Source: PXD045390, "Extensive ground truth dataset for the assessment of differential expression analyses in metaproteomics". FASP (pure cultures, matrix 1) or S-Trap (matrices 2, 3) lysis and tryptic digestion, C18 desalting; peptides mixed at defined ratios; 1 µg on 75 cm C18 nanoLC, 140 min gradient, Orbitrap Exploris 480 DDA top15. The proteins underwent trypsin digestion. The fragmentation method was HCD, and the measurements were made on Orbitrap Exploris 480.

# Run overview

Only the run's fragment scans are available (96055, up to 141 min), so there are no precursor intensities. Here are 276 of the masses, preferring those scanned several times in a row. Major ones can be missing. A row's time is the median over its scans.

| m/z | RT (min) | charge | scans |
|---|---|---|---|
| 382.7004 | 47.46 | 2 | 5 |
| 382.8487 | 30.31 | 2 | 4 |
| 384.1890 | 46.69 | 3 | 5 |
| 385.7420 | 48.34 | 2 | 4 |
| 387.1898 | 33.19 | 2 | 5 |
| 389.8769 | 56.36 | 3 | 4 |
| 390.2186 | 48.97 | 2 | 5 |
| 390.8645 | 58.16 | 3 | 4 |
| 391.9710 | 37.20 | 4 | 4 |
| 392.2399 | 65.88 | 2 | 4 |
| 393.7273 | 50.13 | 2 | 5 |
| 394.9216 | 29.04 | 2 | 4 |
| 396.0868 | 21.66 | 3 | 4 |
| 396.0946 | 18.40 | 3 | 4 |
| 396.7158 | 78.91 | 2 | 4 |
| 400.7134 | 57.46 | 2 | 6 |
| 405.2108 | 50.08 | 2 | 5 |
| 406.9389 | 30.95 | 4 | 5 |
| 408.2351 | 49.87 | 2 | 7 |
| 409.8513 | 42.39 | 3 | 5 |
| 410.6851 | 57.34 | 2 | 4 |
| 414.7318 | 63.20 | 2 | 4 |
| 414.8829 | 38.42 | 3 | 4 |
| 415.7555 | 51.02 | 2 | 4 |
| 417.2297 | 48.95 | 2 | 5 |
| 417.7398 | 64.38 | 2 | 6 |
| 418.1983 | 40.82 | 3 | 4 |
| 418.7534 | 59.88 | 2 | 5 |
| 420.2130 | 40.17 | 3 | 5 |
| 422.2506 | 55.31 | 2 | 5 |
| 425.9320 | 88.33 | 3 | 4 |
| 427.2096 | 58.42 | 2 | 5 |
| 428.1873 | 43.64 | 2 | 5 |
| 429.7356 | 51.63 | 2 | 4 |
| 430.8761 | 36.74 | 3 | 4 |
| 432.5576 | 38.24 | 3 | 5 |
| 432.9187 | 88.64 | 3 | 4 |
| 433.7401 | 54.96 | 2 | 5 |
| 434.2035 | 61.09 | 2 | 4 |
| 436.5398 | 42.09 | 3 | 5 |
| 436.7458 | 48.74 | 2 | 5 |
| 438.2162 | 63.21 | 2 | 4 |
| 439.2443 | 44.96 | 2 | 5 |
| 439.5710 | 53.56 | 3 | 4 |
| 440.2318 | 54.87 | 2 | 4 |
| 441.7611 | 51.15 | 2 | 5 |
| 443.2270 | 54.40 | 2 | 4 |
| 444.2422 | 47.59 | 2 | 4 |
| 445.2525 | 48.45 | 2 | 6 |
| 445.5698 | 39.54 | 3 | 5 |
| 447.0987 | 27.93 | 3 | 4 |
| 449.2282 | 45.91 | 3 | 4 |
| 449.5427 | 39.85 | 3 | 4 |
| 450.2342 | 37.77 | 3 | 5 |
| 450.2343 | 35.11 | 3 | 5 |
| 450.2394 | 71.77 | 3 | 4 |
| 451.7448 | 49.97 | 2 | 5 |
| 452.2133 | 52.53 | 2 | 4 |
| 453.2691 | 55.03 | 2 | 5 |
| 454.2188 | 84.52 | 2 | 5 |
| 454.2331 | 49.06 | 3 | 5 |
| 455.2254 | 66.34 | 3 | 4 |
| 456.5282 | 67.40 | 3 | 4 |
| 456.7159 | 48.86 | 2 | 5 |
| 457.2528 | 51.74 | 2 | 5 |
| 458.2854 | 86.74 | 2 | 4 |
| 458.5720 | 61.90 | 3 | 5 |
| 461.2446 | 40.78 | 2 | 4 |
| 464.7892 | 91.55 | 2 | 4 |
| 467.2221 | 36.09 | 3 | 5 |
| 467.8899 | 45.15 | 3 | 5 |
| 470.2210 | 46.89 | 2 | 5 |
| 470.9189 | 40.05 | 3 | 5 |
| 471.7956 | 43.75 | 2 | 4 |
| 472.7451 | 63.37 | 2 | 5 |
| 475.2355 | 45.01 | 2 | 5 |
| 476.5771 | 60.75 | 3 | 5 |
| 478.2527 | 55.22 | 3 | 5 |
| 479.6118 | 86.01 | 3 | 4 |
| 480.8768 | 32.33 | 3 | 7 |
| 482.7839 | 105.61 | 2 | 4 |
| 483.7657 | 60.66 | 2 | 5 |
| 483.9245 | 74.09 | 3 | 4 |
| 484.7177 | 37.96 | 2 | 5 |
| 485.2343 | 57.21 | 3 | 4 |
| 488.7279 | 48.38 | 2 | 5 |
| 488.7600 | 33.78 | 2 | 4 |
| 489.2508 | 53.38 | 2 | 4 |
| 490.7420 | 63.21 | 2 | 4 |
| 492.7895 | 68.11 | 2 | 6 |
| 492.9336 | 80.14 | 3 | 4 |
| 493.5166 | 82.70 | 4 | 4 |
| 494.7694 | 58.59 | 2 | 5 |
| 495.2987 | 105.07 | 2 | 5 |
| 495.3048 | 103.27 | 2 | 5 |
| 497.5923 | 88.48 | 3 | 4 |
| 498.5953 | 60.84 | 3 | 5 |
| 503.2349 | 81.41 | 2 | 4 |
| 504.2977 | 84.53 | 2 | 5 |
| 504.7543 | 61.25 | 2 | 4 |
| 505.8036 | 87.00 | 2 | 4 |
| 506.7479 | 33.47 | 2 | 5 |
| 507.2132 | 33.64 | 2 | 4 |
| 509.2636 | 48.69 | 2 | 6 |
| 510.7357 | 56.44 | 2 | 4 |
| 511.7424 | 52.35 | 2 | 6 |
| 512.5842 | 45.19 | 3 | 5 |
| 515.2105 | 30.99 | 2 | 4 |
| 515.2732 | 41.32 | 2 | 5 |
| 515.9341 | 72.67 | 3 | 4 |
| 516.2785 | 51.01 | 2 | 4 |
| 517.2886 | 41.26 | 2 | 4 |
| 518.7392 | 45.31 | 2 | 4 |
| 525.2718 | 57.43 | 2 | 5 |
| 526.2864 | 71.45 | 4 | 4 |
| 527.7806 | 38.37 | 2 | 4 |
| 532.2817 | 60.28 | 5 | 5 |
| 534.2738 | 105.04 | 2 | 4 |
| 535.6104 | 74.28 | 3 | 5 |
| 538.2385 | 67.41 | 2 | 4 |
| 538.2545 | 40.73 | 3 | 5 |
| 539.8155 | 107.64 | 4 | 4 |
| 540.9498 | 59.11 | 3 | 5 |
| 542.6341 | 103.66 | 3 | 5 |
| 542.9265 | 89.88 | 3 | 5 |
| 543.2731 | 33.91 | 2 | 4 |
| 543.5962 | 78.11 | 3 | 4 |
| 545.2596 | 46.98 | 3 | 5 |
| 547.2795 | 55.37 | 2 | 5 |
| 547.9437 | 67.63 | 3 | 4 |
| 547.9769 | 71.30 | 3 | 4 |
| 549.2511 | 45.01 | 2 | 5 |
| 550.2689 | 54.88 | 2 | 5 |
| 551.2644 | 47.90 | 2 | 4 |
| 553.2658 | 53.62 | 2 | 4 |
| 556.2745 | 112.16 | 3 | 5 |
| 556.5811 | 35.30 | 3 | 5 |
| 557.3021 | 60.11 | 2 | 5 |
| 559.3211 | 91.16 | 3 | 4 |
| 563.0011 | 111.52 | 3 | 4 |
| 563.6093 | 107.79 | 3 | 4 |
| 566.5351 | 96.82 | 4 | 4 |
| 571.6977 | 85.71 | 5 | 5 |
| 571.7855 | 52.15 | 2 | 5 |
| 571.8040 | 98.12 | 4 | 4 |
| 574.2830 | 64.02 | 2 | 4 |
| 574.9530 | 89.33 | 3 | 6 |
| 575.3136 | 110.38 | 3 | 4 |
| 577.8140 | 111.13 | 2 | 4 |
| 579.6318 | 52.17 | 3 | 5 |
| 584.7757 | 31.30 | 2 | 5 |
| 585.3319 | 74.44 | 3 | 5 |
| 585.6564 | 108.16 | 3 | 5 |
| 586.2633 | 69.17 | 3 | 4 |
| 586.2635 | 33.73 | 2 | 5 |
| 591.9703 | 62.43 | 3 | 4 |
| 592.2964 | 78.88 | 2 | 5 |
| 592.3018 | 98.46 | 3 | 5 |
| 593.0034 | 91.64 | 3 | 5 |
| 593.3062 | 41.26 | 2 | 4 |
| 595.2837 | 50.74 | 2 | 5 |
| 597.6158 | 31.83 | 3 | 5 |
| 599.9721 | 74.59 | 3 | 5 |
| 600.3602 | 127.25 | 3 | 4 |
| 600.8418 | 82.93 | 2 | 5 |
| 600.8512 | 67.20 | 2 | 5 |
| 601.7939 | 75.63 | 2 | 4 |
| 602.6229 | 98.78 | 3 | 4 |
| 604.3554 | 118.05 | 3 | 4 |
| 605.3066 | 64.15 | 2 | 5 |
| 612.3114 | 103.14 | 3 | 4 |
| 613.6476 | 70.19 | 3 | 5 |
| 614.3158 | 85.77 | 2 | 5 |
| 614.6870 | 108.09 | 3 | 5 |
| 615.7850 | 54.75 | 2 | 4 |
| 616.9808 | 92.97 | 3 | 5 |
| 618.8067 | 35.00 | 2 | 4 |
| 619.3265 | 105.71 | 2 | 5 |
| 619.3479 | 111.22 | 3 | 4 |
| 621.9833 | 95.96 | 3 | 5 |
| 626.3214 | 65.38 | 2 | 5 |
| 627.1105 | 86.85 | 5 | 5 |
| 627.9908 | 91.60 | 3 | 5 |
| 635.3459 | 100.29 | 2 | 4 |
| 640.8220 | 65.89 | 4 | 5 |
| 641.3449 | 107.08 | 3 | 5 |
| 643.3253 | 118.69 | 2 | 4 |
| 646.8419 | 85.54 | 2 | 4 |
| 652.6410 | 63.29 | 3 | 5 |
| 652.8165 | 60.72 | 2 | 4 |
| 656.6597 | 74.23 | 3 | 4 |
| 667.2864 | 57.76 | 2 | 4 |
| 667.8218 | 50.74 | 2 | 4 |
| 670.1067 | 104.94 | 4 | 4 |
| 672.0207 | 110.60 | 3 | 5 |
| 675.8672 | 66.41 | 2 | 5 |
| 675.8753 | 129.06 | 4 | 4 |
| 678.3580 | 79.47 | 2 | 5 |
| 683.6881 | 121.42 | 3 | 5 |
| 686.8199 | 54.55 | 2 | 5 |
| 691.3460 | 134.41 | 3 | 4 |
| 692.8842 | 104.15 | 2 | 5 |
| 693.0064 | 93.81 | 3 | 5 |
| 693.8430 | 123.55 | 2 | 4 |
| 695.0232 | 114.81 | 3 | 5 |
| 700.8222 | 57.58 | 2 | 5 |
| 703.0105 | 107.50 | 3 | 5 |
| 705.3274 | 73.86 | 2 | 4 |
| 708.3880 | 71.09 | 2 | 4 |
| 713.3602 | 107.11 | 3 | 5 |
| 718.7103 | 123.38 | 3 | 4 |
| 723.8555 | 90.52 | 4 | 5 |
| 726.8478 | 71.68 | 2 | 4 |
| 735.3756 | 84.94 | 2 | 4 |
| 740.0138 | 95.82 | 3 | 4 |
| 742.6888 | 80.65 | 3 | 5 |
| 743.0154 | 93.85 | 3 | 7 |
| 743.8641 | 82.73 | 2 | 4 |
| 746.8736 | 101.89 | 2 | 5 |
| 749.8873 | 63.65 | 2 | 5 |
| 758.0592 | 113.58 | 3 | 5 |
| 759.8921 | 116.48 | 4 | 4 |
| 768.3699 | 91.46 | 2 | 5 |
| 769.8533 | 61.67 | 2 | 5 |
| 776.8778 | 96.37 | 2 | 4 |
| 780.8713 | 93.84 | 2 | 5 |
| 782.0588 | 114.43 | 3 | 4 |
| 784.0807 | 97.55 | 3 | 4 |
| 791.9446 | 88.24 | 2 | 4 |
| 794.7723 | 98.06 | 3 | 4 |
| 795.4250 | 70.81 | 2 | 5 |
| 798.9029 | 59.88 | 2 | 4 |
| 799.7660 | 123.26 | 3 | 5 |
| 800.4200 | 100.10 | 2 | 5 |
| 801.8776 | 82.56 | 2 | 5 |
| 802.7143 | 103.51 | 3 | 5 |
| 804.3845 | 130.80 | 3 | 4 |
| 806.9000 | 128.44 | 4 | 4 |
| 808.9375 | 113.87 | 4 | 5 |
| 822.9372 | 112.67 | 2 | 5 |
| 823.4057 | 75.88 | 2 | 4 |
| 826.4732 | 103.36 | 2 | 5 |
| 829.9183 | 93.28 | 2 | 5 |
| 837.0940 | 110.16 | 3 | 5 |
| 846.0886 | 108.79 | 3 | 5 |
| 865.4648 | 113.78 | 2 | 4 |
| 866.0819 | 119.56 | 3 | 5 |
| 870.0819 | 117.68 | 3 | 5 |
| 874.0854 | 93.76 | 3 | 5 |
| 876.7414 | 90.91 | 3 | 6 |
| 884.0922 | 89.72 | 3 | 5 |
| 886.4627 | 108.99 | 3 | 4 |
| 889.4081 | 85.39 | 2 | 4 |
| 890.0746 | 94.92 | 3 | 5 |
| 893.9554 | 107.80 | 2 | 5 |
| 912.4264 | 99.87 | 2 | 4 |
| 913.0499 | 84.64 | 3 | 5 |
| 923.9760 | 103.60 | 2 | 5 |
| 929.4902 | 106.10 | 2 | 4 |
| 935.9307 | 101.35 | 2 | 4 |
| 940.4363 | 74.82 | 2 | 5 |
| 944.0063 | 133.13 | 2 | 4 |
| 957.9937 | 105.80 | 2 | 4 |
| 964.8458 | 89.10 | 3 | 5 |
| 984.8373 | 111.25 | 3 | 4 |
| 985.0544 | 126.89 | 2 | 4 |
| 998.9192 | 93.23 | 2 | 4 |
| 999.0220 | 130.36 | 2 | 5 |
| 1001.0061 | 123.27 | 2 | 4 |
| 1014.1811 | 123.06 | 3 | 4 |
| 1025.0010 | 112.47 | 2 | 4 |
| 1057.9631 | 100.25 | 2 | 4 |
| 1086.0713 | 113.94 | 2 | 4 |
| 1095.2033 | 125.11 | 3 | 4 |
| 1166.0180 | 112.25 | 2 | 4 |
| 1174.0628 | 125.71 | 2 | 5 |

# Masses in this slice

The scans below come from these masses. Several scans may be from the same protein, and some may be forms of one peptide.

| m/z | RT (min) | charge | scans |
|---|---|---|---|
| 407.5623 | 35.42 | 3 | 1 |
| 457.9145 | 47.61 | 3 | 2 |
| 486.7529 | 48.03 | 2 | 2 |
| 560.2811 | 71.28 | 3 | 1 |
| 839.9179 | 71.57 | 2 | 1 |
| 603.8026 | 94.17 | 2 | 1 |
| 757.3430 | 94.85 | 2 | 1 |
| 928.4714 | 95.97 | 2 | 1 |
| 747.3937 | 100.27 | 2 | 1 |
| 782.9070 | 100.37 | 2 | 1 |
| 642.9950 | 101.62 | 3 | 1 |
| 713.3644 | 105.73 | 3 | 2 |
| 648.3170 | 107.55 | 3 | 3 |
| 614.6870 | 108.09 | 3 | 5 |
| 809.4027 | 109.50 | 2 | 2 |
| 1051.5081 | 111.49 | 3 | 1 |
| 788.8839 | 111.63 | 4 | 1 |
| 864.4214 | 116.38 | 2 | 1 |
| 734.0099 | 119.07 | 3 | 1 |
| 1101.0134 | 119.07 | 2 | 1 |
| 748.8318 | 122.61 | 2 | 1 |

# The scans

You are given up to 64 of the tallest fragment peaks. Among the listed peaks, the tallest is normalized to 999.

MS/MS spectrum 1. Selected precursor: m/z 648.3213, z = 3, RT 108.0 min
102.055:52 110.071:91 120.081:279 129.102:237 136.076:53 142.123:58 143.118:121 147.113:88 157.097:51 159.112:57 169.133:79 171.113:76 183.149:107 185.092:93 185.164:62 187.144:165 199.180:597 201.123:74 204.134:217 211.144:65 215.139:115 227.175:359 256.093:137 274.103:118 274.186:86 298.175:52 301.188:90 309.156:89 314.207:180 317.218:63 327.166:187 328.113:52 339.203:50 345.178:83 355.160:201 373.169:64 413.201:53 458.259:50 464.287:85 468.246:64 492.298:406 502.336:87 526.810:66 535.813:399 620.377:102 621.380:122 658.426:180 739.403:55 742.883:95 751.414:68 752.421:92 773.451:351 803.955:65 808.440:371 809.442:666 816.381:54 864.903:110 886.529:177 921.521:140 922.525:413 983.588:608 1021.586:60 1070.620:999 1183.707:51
Proposed sequence: LTPDQAMYHFLSGYTAK
Confidence in the match: 0.90
Interpreted peaks:
- y1, 147.113
- y7, 739.403
- y14^2, 816.381
- y15^2, 864.903
- b2, 215.139
- y1-H2O, 129.102
- y2-NH3, 201.123
- y3-H2O, 301.188
- a2, 187.144
- imm. H, 110.071
- imm. F, 120.081
- imm. Y, 136.076
Further peaks fit a co-eluting peptide: EGSVLGMGVFIGK (2+, m/z 647.35): y2 204.134, b3 274.103, y3 317.218, b4 373.169, y4 464.287, y6 620.377, y7 751.414, y8 808.440, y9 921.521

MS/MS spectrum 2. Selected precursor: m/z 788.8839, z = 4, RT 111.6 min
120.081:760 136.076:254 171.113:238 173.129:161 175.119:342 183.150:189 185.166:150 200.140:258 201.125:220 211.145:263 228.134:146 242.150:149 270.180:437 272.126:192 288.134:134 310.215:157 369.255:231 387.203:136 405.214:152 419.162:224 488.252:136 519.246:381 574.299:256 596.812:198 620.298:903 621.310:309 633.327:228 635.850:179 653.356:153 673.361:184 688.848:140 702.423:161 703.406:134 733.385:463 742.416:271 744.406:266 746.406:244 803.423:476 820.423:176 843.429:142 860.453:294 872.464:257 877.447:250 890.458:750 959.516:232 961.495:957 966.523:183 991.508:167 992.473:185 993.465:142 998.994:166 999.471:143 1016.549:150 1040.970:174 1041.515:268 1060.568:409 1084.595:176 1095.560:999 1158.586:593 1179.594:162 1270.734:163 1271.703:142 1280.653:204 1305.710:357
Proposed sequence: FGTVLENVVLNESREPDFNDGSLTENTR
Confidence in the match: 0.90
Interpreted peaks:
- y1, 175.119
- y4, 519.246
- y5, 620.298
- y6, 733.385
- y7, 820.423
- y8, 877.447
- y9, 992.473
- y18^2, 1040.970
- b4, 405.214
- b8, 860.453
- b9, 959.516
- b3-H2O, 288.134
- b4-H2O, 387.203
- b8-NH3, 843.429
- imm. F, 120.081
Further peaks fit a co-eluting peptide: LVRPEELEEPLVASGLEITDR (3+, m/z 789.09): y6 746.406, y7 803.423, y8 890.458, y9 961.495, b8 966.523, y10 1060.568, b11 1305.710

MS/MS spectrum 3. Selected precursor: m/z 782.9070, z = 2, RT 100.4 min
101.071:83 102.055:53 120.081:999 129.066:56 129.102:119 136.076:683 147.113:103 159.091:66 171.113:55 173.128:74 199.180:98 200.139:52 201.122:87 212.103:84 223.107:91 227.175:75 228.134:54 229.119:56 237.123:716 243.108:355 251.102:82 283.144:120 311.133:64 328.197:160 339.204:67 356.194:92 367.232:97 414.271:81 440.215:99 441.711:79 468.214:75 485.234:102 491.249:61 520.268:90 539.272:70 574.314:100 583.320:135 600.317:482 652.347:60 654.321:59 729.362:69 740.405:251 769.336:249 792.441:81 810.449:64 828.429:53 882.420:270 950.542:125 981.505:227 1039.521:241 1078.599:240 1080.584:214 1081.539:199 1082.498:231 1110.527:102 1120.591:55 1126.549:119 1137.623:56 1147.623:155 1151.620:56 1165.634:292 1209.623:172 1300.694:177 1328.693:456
Proposed sequence: AGNLEVRPLQSYFA
Confidence in the match: 0.99
Interpreted peaks:
- y2, 237.123
- y9, 1080.584
- y10, 1209.623
- b2, 129.066
- b3, 243.108
- b4, 356.194
- b5, 485.234
- b7, 740.405
- b9, 950.542
- b10, 1078.599
- b11, 1165.634
- b11^2, 583.320
- b12, 1328.693
- b11-H2O, 1147.623
- b11-H2O^2, 574.314
- a2, 101.071
- a4, 328.197
- a12, 1300.694
- int. NL-CO, 200.139
- int. EV-CO, 201.122
- int. SY-CO, 223.107
- int. NL, 228.134
- int. EV, 229.119
- int. SY, 251.102
- int. PLQ, 339.204
- imm. E, 102.055
- imm. F, 120.081
- imm. Y, 136.076

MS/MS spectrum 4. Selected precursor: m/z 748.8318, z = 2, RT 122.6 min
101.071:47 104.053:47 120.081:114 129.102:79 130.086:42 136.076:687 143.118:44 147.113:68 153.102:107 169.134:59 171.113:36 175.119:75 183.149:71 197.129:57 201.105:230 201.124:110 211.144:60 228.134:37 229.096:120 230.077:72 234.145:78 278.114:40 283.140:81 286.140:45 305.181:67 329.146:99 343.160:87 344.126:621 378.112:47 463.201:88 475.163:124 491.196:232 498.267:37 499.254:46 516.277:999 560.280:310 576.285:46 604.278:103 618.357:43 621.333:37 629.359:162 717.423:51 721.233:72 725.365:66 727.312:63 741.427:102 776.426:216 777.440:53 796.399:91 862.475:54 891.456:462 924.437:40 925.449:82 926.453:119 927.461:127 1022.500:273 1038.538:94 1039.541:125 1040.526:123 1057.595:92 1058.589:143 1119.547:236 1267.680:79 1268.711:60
Proposed sequence: C[+39.9949]AYPMDFIPNASK
Confidence in the match: 0.70
Interpreted peaks:
- y1, 147.113
- y2, 234.145
- y3, 305.181
- y5, 516.277
- y6, 629.359
- y7, 776.426
- y8, 891.456
- y9, 1022.500
- y10, 1119.547
- y10^2, 560.280
- b3, 378.112
- b4, 475.163
- b6, 721.233
- y1-H2O, 129.102
- y1-NH3, 130.086
- y5-H2O, 498.267
- y5-NH3, 499.254
- int. IP-CO, 183.149
- int. IP, 211.144
- int. PNA, 283.140
- int. PMD, 344.126
- int. AYPM, 463.201
- int. PMDF, 491.196
- int. PMDFI, 604.278
- imm. M, 104.053
- imm. F, 120.081
- imm. Y, 136.076

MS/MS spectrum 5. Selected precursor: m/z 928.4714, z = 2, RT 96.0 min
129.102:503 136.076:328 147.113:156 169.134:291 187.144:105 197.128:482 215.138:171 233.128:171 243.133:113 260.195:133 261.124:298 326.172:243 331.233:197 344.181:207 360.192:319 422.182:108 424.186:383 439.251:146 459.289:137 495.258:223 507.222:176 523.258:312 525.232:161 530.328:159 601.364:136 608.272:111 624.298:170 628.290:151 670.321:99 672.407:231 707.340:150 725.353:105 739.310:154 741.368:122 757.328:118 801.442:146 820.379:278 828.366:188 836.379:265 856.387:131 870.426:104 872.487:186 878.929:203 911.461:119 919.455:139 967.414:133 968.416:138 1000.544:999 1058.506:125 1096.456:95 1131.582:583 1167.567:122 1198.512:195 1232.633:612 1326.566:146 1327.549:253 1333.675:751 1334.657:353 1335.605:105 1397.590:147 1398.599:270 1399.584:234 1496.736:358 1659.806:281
Proposed sequence: VPYYTTMAGAEAAAQAIK
Confidence in the match: 0.99
Interpreted peaks:
- y1, 147.113
- y2, 260.195
- y3, 331.233
- y4, 459.289
- y5, 530.328
- y6, 601.364
- y7, 672.407
- y8, 801.442
- y9, 872.487
- y11, 1000.544
- y12, 1131.582
- y13, 1232.633
- y14, 1333.675
- y15, 1496.736
- y16, 1659.806
- y17^2, 878.929
- b2, 197.128
- b3, 360.192
- b4, 523.258
- b5, 624.298
- b6, 725.353
- b7, 856.387
- y1-H2O, 129.102
- y17-NH3^2, 870.426
- b6-H2O, 707.340
- a2, 169.134
- a4, 495.258
- precursor-H2O^2, 919.455
- int. PY-CO, 233.128
- int. PY, 261.124
- int. PYY, 424.186
- int. PYYT, 525.232
- imm. Y, 136.076
Further peaks fit a co-eluting peptide: EITIAETEMPGLM[+15.9949]SC[+57.0215]R (2+, m/z 927.42): b2 243.133, b3 344.181, y3 422.182, y7 836.379, y8 967.414, y9 1096.456, y12 1397.590

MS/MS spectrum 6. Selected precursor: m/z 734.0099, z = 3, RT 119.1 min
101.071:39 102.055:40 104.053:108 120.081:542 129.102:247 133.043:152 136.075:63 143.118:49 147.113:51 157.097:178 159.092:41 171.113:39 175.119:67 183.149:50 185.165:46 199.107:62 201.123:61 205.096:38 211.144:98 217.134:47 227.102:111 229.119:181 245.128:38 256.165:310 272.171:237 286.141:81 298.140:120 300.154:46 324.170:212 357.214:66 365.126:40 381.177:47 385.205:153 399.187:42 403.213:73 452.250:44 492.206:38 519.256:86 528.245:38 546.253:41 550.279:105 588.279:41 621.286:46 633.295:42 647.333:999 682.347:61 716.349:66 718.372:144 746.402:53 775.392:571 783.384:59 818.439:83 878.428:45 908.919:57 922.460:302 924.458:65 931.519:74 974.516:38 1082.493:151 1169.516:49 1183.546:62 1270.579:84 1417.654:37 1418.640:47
Proposed sequence: GVVEPEATFSTC[+57.0215]FGAPFMPR
Confidence in the match: 0.99
Interpreted peaks:
- y1, 175.119
- y2, 272.171
- y3, 403.213
- y4, 550.279
- y5, 647.333
- y5^2, 324.170
- y6, 718.372
- y7, 775.392
- y8, 922.460
- y9, 1082.493
- y10, 1183.546
- y11, 1270.579
- y12, 1417.654
- b2, 157.097
- b3, 256.165
- b4, 385.205
- b7, 682.347
- b8, 783.384
- a2, 129.102
- a4, 357.214
- int. EP-CO, 199.107
- int. VE-CO, 201.123
- int. FG, 205.096
- int. PF-CO, 217.134
- int. EP, 227.102
- int. VE, 229.119
- int. PF, 245.128
- int. PEA, 298.140
- int. C[+57.0215]FG, 365.126
- int. PEAT, 399.187
- int. PEATF, 546.253
- imm. E, 102.055
- imm. M, 104.053
- imm. F, 120.081
- imm. C(cam), 133.043

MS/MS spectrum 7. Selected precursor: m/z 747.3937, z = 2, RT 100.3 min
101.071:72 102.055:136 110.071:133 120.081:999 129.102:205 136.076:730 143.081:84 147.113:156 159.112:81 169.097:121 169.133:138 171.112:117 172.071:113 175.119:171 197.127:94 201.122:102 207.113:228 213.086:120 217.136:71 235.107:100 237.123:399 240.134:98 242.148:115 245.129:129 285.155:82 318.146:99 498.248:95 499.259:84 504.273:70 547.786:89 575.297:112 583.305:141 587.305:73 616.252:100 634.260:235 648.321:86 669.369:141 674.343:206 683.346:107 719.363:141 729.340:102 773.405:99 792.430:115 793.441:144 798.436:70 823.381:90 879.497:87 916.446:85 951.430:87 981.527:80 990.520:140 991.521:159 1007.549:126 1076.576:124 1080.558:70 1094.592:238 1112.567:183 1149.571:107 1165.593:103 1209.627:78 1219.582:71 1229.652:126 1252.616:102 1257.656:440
Against scan 3, the neutral mass is about 71.03 Da lighter. The peaks in common include that scan's y2 and y10. Moved by the same mass: scan 3's b7 to 669.369 (b6 here), b9 to 879.497 (b8 here), b10 to 1007.549 (b9 here), b11 to 1094.592 (b10 here), b12 to 1257.656 (b11 here).
Proposed sequence: GNLEVRPLQSYFA
Confidence in the match: 0.99
Interpreted peaks:
- y2, 237.123
- y8, 981.527
- y10, 1209.627
- b2, 172.071
- b3, 285.155
- b6, 669.369
- b8, 879.497
- b9, 1007.549
- b10, 1094.592
- b11, 1257.656
- b9-NH3, 990.520
- b10-H2O, 1076.576
- a11, 1229.652
- imm. Q, 101.071
- imm. E, 102.055
- imm. F, 120.081
- imm. Y, 136.076
- b9-NH3 iso1, 991.521

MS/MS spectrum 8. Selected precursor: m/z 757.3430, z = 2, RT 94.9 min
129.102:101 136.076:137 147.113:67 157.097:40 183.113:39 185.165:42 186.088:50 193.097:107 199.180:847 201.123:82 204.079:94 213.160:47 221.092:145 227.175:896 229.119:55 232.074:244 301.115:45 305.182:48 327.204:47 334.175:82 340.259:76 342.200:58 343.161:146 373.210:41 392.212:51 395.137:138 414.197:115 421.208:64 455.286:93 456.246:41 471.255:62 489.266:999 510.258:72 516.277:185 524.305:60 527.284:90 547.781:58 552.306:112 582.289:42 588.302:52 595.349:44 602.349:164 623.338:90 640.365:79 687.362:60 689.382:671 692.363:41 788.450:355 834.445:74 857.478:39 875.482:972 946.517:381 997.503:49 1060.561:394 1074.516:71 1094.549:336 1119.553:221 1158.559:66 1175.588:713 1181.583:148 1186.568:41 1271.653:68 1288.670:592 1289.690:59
Proposed sequence: C[+57.0215]AYPMDFIPNASK
Confidence in the match: 0.90
Interpreted peaks:
- y1, 147.113
- y3, 305.182
- y5, 516.277
- y10, 1119.553
- b2, 232.074
- b3, 395.137
- y1-H2O, 129.102
- a2, 204.079
- imm. Y, 136.076
Further peaks fit a co-eluting peptide: LLLDNASVSLPSGTK (2+, m/z 757.92): b2 227.175, b3 340.259, y4 392.212, b4 455.286, y5 489.266, y6 602.349, b6 640.365, y7 689.382, y8 788.450, y9 875.482, y10 946.517, y11 1060.561, y12 1175.588, y13 1288.670

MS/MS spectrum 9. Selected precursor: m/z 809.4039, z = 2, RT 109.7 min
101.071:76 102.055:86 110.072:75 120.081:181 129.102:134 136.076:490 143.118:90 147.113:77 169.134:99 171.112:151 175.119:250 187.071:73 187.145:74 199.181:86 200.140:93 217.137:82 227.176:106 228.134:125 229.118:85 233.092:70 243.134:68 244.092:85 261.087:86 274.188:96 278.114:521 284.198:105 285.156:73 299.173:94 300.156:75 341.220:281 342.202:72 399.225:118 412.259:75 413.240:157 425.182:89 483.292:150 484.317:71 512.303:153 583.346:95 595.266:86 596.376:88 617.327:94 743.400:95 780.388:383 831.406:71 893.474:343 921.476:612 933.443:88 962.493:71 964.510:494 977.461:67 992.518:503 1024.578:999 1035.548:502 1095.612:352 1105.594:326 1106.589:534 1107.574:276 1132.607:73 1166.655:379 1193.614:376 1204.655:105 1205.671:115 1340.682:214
Proposed sequence: YNFSAAALYEEAIR
Confidence in the match: 0.90
Interpreted peaks:
- y1, 175.119
- y5, 617.327
- y6, 780.388
- y7, 893.474
- y8, 964.510
- y9, 1035.548
- y10, 1106.589
- y11, 1193.614
- y12, 1340.682
- b2, 278.114
- b3, 425.182
- b2-NH3, 261.087
- imm. E, 102.055
- imm. F, 120.081
- imm. Y, 136.076

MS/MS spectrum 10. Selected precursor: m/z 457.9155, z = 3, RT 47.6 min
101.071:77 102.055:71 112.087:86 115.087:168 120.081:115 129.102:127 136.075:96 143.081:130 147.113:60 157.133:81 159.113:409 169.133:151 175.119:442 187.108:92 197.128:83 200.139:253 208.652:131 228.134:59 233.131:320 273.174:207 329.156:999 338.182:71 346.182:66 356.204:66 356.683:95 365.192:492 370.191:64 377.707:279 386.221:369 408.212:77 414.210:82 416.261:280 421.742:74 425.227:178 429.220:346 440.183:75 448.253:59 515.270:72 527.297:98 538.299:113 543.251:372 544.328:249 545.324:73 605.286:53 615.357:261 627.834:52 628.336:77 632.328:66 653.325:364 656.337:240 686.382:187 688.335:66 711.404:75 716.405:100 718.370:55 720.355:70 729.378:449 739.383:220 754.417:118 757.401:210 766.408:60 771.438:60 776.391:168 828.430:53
Proposed sequence: RGEAELTAQGALR
Confidence in the match: 0.99
Interpreted peaks:
- y1, 175.119
- y4, 416.261
- y6, 615.357
- y7, 716.405
- b4, 414.210
- b5, 543.251
- b6, 656.337
- b8, 828.430
- y5-NH3, 527.297
- b7-H2O^2, 370.191
- imm. Q, 101.071
- imm. E, 102.055
- imm. R-NH3, 112.087

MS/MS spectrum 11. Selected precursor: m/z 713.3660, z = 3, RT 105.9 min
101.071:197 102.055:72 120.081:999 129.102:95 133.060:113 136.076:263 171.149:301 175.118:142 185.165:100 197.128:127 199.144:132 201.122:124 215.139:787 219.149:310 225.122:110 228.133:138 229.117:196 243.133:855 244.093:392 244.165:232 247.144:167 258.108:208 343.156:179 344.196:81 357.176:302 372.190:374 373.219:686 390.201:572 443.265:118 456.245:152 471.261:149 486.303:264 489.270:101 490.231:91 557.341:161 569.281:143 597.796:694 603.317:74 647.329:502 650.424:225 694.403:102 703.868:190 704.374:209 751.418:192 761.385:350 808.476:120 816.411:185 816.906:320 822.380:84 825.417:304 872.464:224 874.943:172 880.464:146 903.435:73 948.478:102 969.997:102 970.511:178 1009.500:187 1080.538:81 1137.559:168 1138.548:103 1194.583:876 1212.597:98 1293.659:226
Proposed sequence: ELFVQDLVGGAEEGHALPTR
Confidence in the match: 0.99
Interpreted peaks:
- y1, 175.118
- y3, 373.219
- y4, 486.303
- y5, 557.341
- y6, 694.403
- y7, 751.418
- y8, 880.464
- y9, 1009.500
- y10, 1080.538
- y11, 1137.559
- y11^2, 569.281
- y12, 1194.583
- y12^2, 597.796
- y13, 1293.659
- y13^2, 647.329
- y14^2, 703.868
- y15^2, 761.385
- y16^2, 825.417
- y17^2, 874.943
- y18^2, 948.478
- b2, 243.133
- b3, 390.201
- b4, 489.270
- y16-H2O^2, 816.411
- y16-NH3^2, 816.906
- b2-H2O, 225.122
- b3-H2O, 372.190
- b4-H2O, 471.261
- a1, 102.055
- a2, 215.139
- int. DL-CO, 201.122
- int. FV-CO, 219.149
- int. VQ, 228.133
- int. DL, 229.117
- int. QD, 244.093
- int. FV, 247.144
- int. GAE, 258.108
- int. QDL, 357.176
- int. VQDL, 456.245
- int. FVQD, 490.231
- imm. Q, 101.071
- imm. F, 120.081
- y14^2 iso1, 704.374

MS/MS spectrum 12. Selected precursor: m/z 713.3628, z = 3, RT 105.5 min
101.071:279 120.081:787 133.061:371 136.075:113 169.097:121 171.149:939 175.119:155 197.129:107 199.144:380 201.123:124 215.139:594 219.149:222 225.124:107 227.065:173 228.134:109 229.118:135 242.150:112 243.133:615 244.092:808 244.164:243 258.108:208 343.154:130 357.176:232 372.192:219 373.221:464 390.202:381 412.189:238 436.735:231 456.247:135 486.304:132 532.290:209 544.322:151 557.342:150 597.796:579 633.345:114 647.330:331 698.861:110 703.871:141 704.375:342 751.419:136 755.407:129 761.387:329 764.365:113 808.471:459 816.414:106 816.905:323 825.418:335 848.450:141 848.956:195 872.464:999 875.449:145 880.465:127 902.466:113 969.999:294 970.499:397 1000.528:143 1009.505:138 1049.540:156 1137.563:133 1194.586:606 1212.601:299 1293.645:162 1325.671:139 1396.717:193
The same precursor as scan 11 and at about the same time. Shared peaks include scan 11's y11, y12, y12^2, y13, y13^2, y14^2, y15^2 and y16^2.
Proposed sequence: ELFVQDLVGGAEEGHALPTR
Confidence in the match: 0.90
Interpreted peaks:
- y1, 175.119
- y3, 373.221
- y4, 486.304
- y5, 557.342
- y7, 751.419
- y8, 880.465
- y9, 1009.505
- y11, 1137.563
- y12, 1194.586
- y12^2, 597.796
- y13, 1293.645
- y13^2, 647.330
- y14^2, 703.871
- y15^2, 761.387
- y16^2, 825.418
- b2, 243.133
- b3, 390.202
- y16-H2O^2, 816.414
- y16-NH3^2, 816.905
- b2-H2O, 225.124
- b3-H2O, 372.192
- a2, 215.139
- int. DL-CO, 201.123
- int. VQ, 228.134
- int. DL, 229.118
- int. QD, 244.092
- int. GAE, 258.108
- int. QDL, 357.176
- int. VQDL, 456.247
- imm. Q, 101.071
- imm. F, 120.081
Further peaks fit a co-eluting peptide: VVDQSVLAIYFDKDGVVNR (3+, m/z 713.05): b2 199.144, y5 544.322, y8 902.466, y9 1049.540, y10 1212.601, y12 1396.717

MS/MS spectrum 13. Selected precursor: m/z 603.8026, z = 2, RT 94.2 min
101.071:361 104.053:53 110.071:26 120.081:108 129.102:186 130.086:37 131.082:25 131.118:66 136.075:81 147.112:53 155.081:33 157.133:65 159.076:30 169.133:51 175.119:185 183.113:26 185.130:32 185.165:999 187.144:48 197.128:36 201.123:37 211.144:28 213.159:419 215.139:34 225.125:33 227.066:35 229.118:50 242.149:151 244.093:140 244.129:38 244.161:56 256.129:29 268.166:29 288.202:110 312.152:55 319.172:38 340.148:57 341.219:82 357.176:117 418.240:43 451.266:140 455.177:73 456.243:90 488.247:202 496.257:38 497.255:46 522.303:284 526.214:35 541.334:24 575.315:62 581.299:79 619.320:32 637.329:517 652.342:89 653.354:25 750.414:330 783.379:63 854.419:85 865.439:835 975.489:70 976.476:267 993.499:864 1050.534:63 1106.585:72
Proposed sequence: unknown
Seems to contain ions of: VLQDIDAYLR (2+, m/z 603.33): y1 175.119, b2 213.159, y2 288.202, b3 341.219, y3 451.266, b4 456.243, y4 522.303, y5 637.329, y6 750.414, y7 865.439, y8 993.499, y9 1106.585

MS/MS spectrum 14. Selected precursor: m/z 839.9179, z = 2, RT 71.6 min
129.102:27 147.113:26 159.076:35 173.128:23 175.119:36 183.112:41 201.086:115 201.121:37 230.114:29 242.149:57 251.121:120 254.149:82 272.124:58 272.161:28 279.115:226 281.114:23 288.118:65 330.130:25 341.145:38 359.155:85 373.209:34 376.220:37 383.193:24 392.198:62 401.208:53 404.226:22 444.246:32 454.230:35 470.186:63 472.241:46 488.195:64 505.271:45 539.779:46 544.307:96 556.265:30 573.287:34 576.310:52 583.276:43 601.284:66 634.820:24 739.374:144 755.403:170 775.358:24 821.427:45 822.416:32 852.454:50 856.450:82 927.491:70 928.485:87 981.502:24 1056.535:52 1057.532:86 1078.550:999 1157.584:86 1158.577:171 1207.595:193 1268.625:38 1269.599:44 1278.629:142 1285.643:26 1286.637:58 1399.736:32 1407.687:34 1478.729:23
Proposed sequence: LSAEAEPEIYATTQR
Confidence in the match: 0.99
Interpreted peaks:
- y1, 175.119
- y3, 404.226
- y4, 505.271
- y5, 576.310
- y6, 739.374
- y7, 852.454
- y8, 981.502
- y9, 1078.550
- y9^2, 539.779
- y10, 1207.595
- y11, 1278.629
- y12, 1407.687
- y13, 1478.729
- b2, 201.121
- b3, 272.161
- b4, 401.208
- b5, 472.241
- b6, 601.284
- b2-H2O, 183.112
- b3-H2O, 254.149
- b4-H2O, 383.193
- b5-H2O, 454.230
- b6-H2O, 583.276
- a2, 173.128
- a4, 373.209
- a5, 444.246
- a6, 573.287
- int. SA, 159.076
- int. AE, 201.086
- int. TQ, 230.114
- int. AEA, 272.124
- int. SAE, 288.118
- int. EAE, 330.130
- int. SAEA, 359.155
Further peaks fit a co-eluting peptide: MFIQTEATPNPATQK (2+, m/z 838.92): y1 147.113, b2 279.115, y3 376.220, b3 392.198, y5 544.307, y7 755.403, y8 856.450, y9 927.491, y10 1056.535, y11 1157.584, y12 1285.643

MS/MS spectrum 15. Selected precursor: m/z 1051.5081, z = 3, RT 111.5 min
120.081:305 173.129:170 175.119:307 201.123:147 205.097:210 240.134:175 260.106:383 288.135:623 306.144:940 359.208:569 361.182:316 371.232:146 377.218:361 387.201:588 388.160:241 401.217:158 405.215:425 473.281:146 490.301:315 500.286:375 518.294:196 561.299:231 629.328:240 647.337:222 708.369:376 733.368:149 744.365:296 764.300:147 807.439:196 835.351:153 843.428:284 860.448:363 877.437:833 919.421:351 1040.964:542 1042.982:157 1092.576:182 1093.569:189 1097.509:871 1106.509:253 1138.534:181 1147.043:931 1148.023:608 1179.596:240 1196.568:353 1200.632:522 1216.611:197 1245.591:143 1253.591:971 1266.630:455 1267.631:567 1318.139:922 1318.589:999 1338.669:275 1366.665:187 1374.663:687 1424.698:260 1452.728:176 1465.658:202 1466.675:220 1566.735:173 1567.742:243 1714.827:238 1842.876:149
The same neutral mass as scan 2, at another charge and at about the same time. Recurring here: that scan's b4, b8, y1, y8 and y18^2.
Proposed sequence: FGTVLENVVLNESREPDFNDGSLTENTR
Confidence in the match: 0.99
Interpreted peaks:
- y1, 175.119
- y8, 877.437
- y10, 1106.509
- y11, 1253.591
- y13, 1465.658
- y16^2, 919.421
- y18^2, 1040.964
- y19^2, 1097.509
- y20^2, 1147.043
- y21^2, 1196.568
- y23^2, 1318.139
- y24^2, 1374.663
- b2, 205.097
- b3, 306.144
- b4, 405.215
- b5, 518.294
- b6, 647.337
- b8, 860.448
- b20^2, 1138.534
- b3-H2O, 288.135
- b4-H2O, 387.201
- b5-H2O, 500.286
- b6-H2O, 629.328
- b7-NH3, 744.365
- b8-NH3, 843.428
- a4, 377.218
- a5, 490.301
- int. TV-CO, 173.129
- int. TV, 201.123
- int. GTVL, 371.232
- imm. F, 120.081
Further peaks fit a co-eluting peptide: MQQFDNASSGDIVFSLADR (2+, m/z 1050.98): b2 260.106, y3 361.182, y5 561.299, y6 708.369, b6 764.300, y7 807.439, y10 1092.576, y11 1179.596, y12 1266.630, y15 1566.735

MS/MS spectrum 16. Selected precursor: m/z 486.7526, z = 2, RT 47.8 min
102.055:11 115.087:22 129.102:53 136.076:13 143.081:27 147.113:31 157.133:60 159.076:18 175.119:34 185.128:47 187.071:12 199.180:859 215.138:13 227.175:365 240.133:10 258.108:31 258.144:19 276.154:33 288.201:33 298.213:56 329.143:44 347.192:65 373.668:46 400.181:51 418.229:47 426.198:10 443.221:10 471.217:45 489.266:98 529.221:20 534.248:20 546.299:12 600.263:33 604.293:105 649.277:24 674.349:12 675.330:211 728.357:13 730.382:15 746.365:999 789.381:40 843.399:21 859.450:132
Proposed sequence: unidentified
Seems to contain ions of: LLAADAAAEK (2+, m/z 486.77): y1 147.113, b2 227.175, y2 276.154, b3 298.213, y3 347.192, y4 418.229, y5 489.266, y6 604.293, y7 675.330, y8 746.365, y9 859.450

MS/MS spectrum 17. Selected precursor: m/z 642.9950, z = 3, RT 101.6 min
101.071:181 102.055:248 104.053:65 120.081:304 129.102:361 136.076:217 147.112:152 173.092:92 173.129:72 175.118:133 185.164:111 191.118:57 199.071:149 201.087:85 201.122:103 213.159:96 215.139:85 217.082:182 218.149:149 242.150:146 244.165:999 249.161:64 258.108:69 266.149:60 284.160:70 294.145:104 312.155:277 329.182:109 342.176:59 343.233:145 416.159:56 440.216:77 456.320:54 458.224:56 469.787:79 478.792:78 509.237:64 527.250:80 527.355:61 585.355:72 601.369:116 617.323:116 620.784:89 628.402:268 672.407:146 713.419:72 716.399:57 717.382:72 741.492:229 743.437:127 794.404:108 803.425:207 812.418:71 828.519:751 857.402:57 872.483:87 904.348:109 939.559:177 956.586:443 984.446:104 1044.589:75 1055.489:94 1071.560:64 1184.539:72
Against scan 5, this peptide measures about 71.03 Da heavier. Moved by the same mass: scan 5's y1 to 218.149 (y2 here), y5 to 601.369 (y6 here), y6 to 672.407 (y7 here), y7 to 743.437 (y8 here), y8 to 872.483 (y9 here).
Proposed sequence: VPYYTTMAGAEAAAQAIKA
Confidence in the match: 0.90
Interpreted peaks:
- y2, 218.149
- y6, 601.369
- y7, 672.407
- y8, 743.437
- y9, 872.483
- y12, 1071.560
- b9, 984.446
- b10, 1055.489
- b11, 1184.539
- y2-NH3, 201.122
- y17-NH3^2, 857.402
- b3-H2O, 342.176
- imm. Q, 101.071
- imm. E, 102.055
- imm. M, 104.053
- imm. Y, 136.076

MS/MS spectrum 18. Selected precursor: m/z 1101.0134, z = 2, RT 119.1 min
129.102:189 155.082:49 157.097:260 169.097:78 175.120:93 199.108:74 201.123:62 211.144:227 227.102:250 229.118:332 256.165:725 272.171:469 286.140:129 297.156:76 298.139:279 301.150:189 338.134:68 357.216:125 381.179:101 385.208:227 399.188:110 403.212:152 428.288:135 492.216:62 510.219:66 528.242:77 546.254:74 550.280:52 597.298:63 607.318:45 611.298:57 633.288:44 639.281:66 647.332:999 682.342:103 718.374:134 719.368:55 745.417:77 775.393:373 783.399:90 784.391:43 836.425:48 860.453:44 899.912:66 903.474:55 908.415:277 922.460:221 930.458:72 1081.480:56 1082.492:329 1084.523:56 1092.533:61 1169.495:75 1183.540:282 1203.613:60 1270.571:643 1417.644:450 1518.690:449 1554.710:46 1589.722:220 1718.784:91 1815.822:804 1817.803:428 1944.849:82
Proposed sequence: GVVEPEATFSTC[+57.0215]FGAPFMPR picked at isotope +1
Confidence in the match: 0.99
Interpreted peaks:
- y1, 175.120
- y2, 272.171
- y3, 403.212
- y4, 550.280
- y5, 647.332
- y6, 718.374
- y7, 775.393
- y8, 922.460
- y9, 1082.492
- y10, 1183.540
- y11, 1270.571
- y12, 1417.644
- y13, 1518.690
- y14, 1589.722
- y15, 1718.784
- y16, 1815.822
- y16^2, 908.415
- y17, 1944.849
- b2, 157.097
- b3, 256.165
- b4, 385.208
- b6, 611.298
- b7, 682.342
- b8, 783.399
- b9, 930.458
- y16-NH3^2, 899.912
- a2, 129.102
- a4, 357.216
- int. AP, 169.097
- int. EP-CO, 199.108
- int. VE-CO, 201.123
- int. EP, 227.102
- int. VE, 229.118
- int. PEA, 298.139
- int. PEAT, 399.188
- int. PEATF, 546.254
- int. PEATFS, 633.288

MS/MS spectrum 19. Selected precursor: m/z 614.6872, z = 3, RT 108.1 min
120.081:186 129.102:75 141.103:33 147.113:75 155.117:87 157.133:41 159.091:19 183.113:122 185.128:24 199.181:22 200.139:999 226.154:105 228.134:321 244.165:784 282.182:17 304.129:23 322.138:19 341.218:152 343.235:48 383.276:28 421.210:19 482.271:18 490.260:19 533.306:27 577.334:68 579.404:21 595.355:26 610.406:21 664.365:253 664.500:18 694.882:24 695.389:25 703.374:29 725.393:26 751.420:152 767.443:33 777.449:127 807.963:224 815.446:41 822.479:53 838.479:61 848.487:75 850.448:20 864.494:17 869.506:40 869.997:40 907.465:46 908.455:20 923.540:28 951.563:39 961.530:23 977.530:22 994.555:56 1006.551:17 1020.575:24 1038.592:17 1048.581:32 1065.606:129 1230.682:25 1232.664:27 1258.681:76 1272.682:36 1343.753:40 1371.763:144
Proposed sequence: NLLIRPDTAALSSFVPK
Confidence in the match: 0.99
Interpreted peaks:
- y1, 147.113
- y2, 244.165
- y3, 343.235
- y5, 577.334
- y6, 664.365
- y7, 777.449
- y8, 848.487
- y10, 1020.575
- y12, 1232.664
- y13^2, 694.882
- y14^2, 751.420
- y15^2, 807.963
- b2, 228.134
- b3, 341.218
- b5, 610.406
- b7, 822.479
- b8, 923.540
- b10, 1065.606
- b10^2, 533.306
- y1-H2O, 129.102
- y2-H2O, 226.154
- b9-NH3, 977.530
- b10-NH3, 1048.581
- a2, 200.139
- int. AL-CO, 157.133
- int. AL, 185.128
- int. SSF-H2O, 304.129
- int. SSF, 322.138
- int. LIR, 383.276
- int. SSFV, 421.210
- int. IRPD, 482.271
- imm. F, 120.081
- y13^2 iso1, 695.389

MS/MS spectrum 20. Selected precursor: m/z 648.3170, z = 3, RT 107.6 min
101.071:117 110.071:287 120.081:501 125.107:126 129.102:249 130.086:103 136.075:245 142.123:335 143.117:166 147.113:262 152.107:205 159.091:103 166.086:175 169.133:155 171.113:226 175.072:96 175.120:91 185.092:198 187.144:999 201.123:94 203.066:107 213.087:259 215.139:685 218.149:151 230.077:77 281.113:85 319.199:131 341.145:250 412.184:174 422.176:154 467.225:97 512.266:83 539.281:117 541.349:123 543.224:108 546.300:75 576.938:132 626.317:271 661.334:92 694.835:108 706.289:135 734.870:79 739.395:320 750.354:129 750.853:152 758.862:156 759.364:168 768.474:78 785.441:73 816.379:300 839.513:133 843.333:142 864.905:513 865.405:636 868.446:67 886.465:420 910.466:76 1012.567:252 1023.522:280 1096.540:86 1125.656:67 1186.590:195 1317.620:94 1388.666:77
The same precursor as scan 1 and at about the same time. Shared peaks include scan 1's b2, y1, y7, y14^2 and y15^2.
Proposed sequence: LTPDQAMYHFLSGYTAK
Confidence in the match: 0.99
Interpreted peaks:
- y1, 147.113
- y2, 218.149
- y3, 319.199
- y5, 539.281
- y7, 739.395
- y8, 886.465
- y9, 1023.522
- y9^2, 512.266
- y10, 1186.590
- y12, 1388.666
- y12^2, 694.835
- y13^2, 758.862
- y14^2, 816.379
- y15^2, 864.905
- y15^3, 576.938
- b2, 215.139
- b6, 626.317
- b11, 1317.620
- y1-H2O, 129.102
- y1-NH3, 130.086
- y2-NH3, 201.123
- y8-H2O, 868.446
- y13-NH3^2, 750.354
- a2, 187.144
- int. PD-CO, 185.092
- int. PD, 213.087
- int. PDQ, 341.145
- int. PDQA, 412.184
- int. PDQAM, 543.224
- int. PDQAMY, 706.289
- imm. Q, 101.071
- imm. H, 110.071
- imm. F, 120.081
- imm. Y, 136.075
- y13-NH3^2 iso1, 750.853
- y13^2 iso1, 759.364
- y15^2 iso1, 865.405

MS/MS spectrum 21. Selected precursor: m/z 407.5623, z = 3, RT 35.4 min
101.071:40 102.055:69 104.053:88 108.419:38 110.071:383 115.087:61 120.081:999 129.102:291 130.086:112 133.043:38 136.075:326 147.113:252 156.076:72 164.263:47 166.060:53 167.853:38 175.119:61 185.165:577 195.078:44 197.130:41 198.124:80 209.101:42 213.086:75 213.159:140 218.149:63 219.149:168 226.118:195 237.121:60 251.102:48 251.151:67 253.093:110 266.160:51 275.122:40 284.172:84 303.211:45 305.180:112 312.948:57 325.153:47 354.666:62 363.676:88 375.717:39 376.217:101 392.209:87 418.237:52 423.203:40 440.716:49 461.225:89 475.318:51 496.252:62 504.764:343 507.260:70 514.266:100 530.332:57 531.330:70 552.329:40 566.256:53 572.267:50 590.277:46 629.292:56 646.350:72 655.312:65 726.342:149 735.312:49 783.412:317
Proposed sequence: VLPQHDIDRK
Confidence in the match: 0.99
Interpreted peaks:
- y1, 147.113
- y2, 303.211
- y3, 418.237
- y4, 531.330
- y5, 646.350
- y6, 783.412
- y6^2, 392.209
- y8^2, 504.764
- b2, 213.159
- y1-H2O, 129.102
- y1-NH3, 130.086
- y8-NH3^2, 496.252
- a2, 185.165
- imm. Q, 101.071
- imm. H, 110.071

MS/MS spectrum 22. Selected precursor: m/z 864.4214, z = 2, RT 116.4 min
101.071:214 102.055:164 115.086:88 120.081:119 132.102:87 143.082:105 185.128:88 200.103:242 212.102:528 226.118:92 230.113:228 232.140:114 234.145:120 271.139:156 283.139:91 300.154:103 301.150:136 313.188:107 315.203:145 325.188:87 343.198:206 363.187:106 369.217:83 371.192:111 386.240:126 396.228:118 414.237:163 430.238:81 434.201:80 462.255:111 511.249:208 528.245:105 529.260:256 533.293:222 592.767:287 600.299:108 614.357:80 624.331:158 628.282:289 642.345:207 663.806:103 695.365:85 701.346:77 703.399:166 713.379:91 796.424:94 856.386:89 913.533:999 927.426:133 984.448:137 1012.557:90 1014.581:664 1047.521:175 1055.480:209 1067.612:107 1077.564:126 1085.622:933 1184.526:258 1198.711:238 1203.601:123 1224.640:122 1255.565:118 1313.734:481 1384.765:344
Compared with scan 17, the neutral mass is about 199.13 Da lighter. Recurring here: scan 17's b9, b10 and b11.
Proposed sequence: VPYYTTMAGAEAAAQAI
Confidence in the match: 0.90
Interpreted peaks:
- y1, 132.102
- b7, 856.386
- b8, 927.426
- b9, 984.448
- b10, 1055.480
- b11, 1184.526
- b12, 1255.565
- y2-H2O, 185.128
- y3-H2O, 313.188
- imm. Q, 101.071
- imm. E, 102.055

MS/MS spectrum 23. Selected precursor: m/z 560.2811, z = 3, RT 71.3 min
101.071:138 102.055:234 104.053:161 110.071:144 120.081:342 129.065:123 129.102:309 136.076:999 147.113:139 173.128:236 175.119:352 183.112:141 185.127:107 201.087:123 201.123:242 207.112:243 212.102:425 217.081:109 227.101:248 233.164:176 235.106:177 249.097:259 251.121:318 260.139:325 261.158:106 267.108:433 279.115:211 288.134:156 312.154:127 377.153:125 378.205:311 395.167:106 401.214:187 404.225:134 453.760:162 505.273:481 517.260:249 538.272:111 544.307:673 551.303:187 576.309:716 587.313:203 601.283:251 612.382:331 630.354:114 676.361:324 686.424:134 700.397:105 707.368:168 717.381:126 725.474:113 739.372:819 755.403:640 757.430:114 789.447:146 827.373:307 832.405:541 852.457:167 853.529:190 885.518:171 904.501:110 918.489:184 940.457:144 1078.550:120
The same neutral mass as scan 14, at another charge and at about the same time. Shared peaks include scan 14's b6, y1, y3, y4, y5, y6, y7 and y9.
Proposed sequence: LSAEAEPEIYATTQR
Confidence in the match: 0.99
Interpreted peaks:
- y1, 175.119
- y3, 404.225
- y4, 505.273
- y5, 576.309
- y6, 739.372
- y7, 852.457
- y9, 1078.550
- b2, 201.123
- b6, 601.283
- b8, 827.373
- b9, 940.457
- b2-H2O, 183.112
- a2, 173.128
- imm. Q, 101.071
- imm. E, 102.055
- imm. Y, 136.076

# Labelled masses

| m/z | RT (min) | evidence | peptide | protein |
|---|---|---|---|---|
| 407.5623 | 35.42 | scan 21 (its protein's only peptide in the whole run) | VLPQHDIDRK | nodE (rests on one peptide) |
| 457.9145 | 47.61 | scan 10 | RGEAELTAQGALR | pckA |
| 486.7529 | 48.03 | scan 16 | no label | - |
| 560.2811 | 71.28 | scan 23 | LSAEAEPEIYATTQR | pckA |
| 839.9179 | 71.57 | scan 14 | LSAEAEPEIYATTQR | pckA |
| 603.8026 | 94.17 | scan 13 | no label | - |
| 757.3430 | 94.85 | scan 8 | C[+57.0215]AYPMDFIPNASK | pckA |
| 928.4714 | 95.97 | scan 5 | VPYYTTMAGAEAAAQAIK | carB |
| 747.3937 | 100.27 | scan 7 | GNLEVRPLQSYFA | carB |
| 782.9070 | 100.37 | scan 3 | AGNLEVRPLQSYFA | carB |
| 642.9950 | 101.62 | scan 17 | VPYYTTMAGAEAAAQAIKA | carB |
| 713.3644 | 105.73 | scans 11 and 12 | ELFVQDLVGGAEEGHALPTR | pckA |
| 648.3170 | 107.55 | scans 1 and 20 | LTPDQAMYHFLSGYTAK | pckA |
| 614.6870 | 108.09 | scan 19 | NLLIRPDTAALSSFVPK | pckA |
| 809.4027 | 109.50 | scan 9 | YNFSAAALYEEAIR | pckA |
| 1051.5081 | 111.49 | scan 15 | FGTVLENVVLNESREPDFNDGSLTENTR | pckA |
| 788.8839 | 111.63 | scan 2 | FGTVLENVVLNESREPDFNDGSLTENTR | pckA |
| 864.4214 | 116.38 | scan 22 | VPYYTTMAGAEAAAQAI | carB |
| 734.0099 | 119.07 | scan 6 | GVVEPEATFSTC[+57.0215]FGAPFMPR | pckA |
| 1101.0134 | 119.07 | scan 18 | GVVEPEATFSTC[+57.0215]FGAPFMPR picked at isotope +1 | pckA |
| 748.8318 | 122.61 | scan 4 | C[+39.9949]AYPMDFIPNASK (uncertain) | pckA, if the peptide is right |

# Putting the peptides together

- Scans 1, 2, 6, 8, 9, 10, 11, 12, 14, 15, 18, 19, 20 and 23: 9 peptides of Phosphoenolpyruvate carboxykinase (ATP) (pckA, Q1MNG2, Rhizobium johnstonii). These scans cover residues 26-52, 106-125, 139-155, 280-335, 362-378 and 385-404 of its 536 residues. Scan 4 may belong here too.
- Scans 3, 5, 7, 17 and 22: 5 peptides of Carbamoyl phosphate synthase large chain (carB, Q1MDS0, Rhizobium johnstonii). These scans cover residues 1128-1146 and 1149-1162 of its 1162 residues.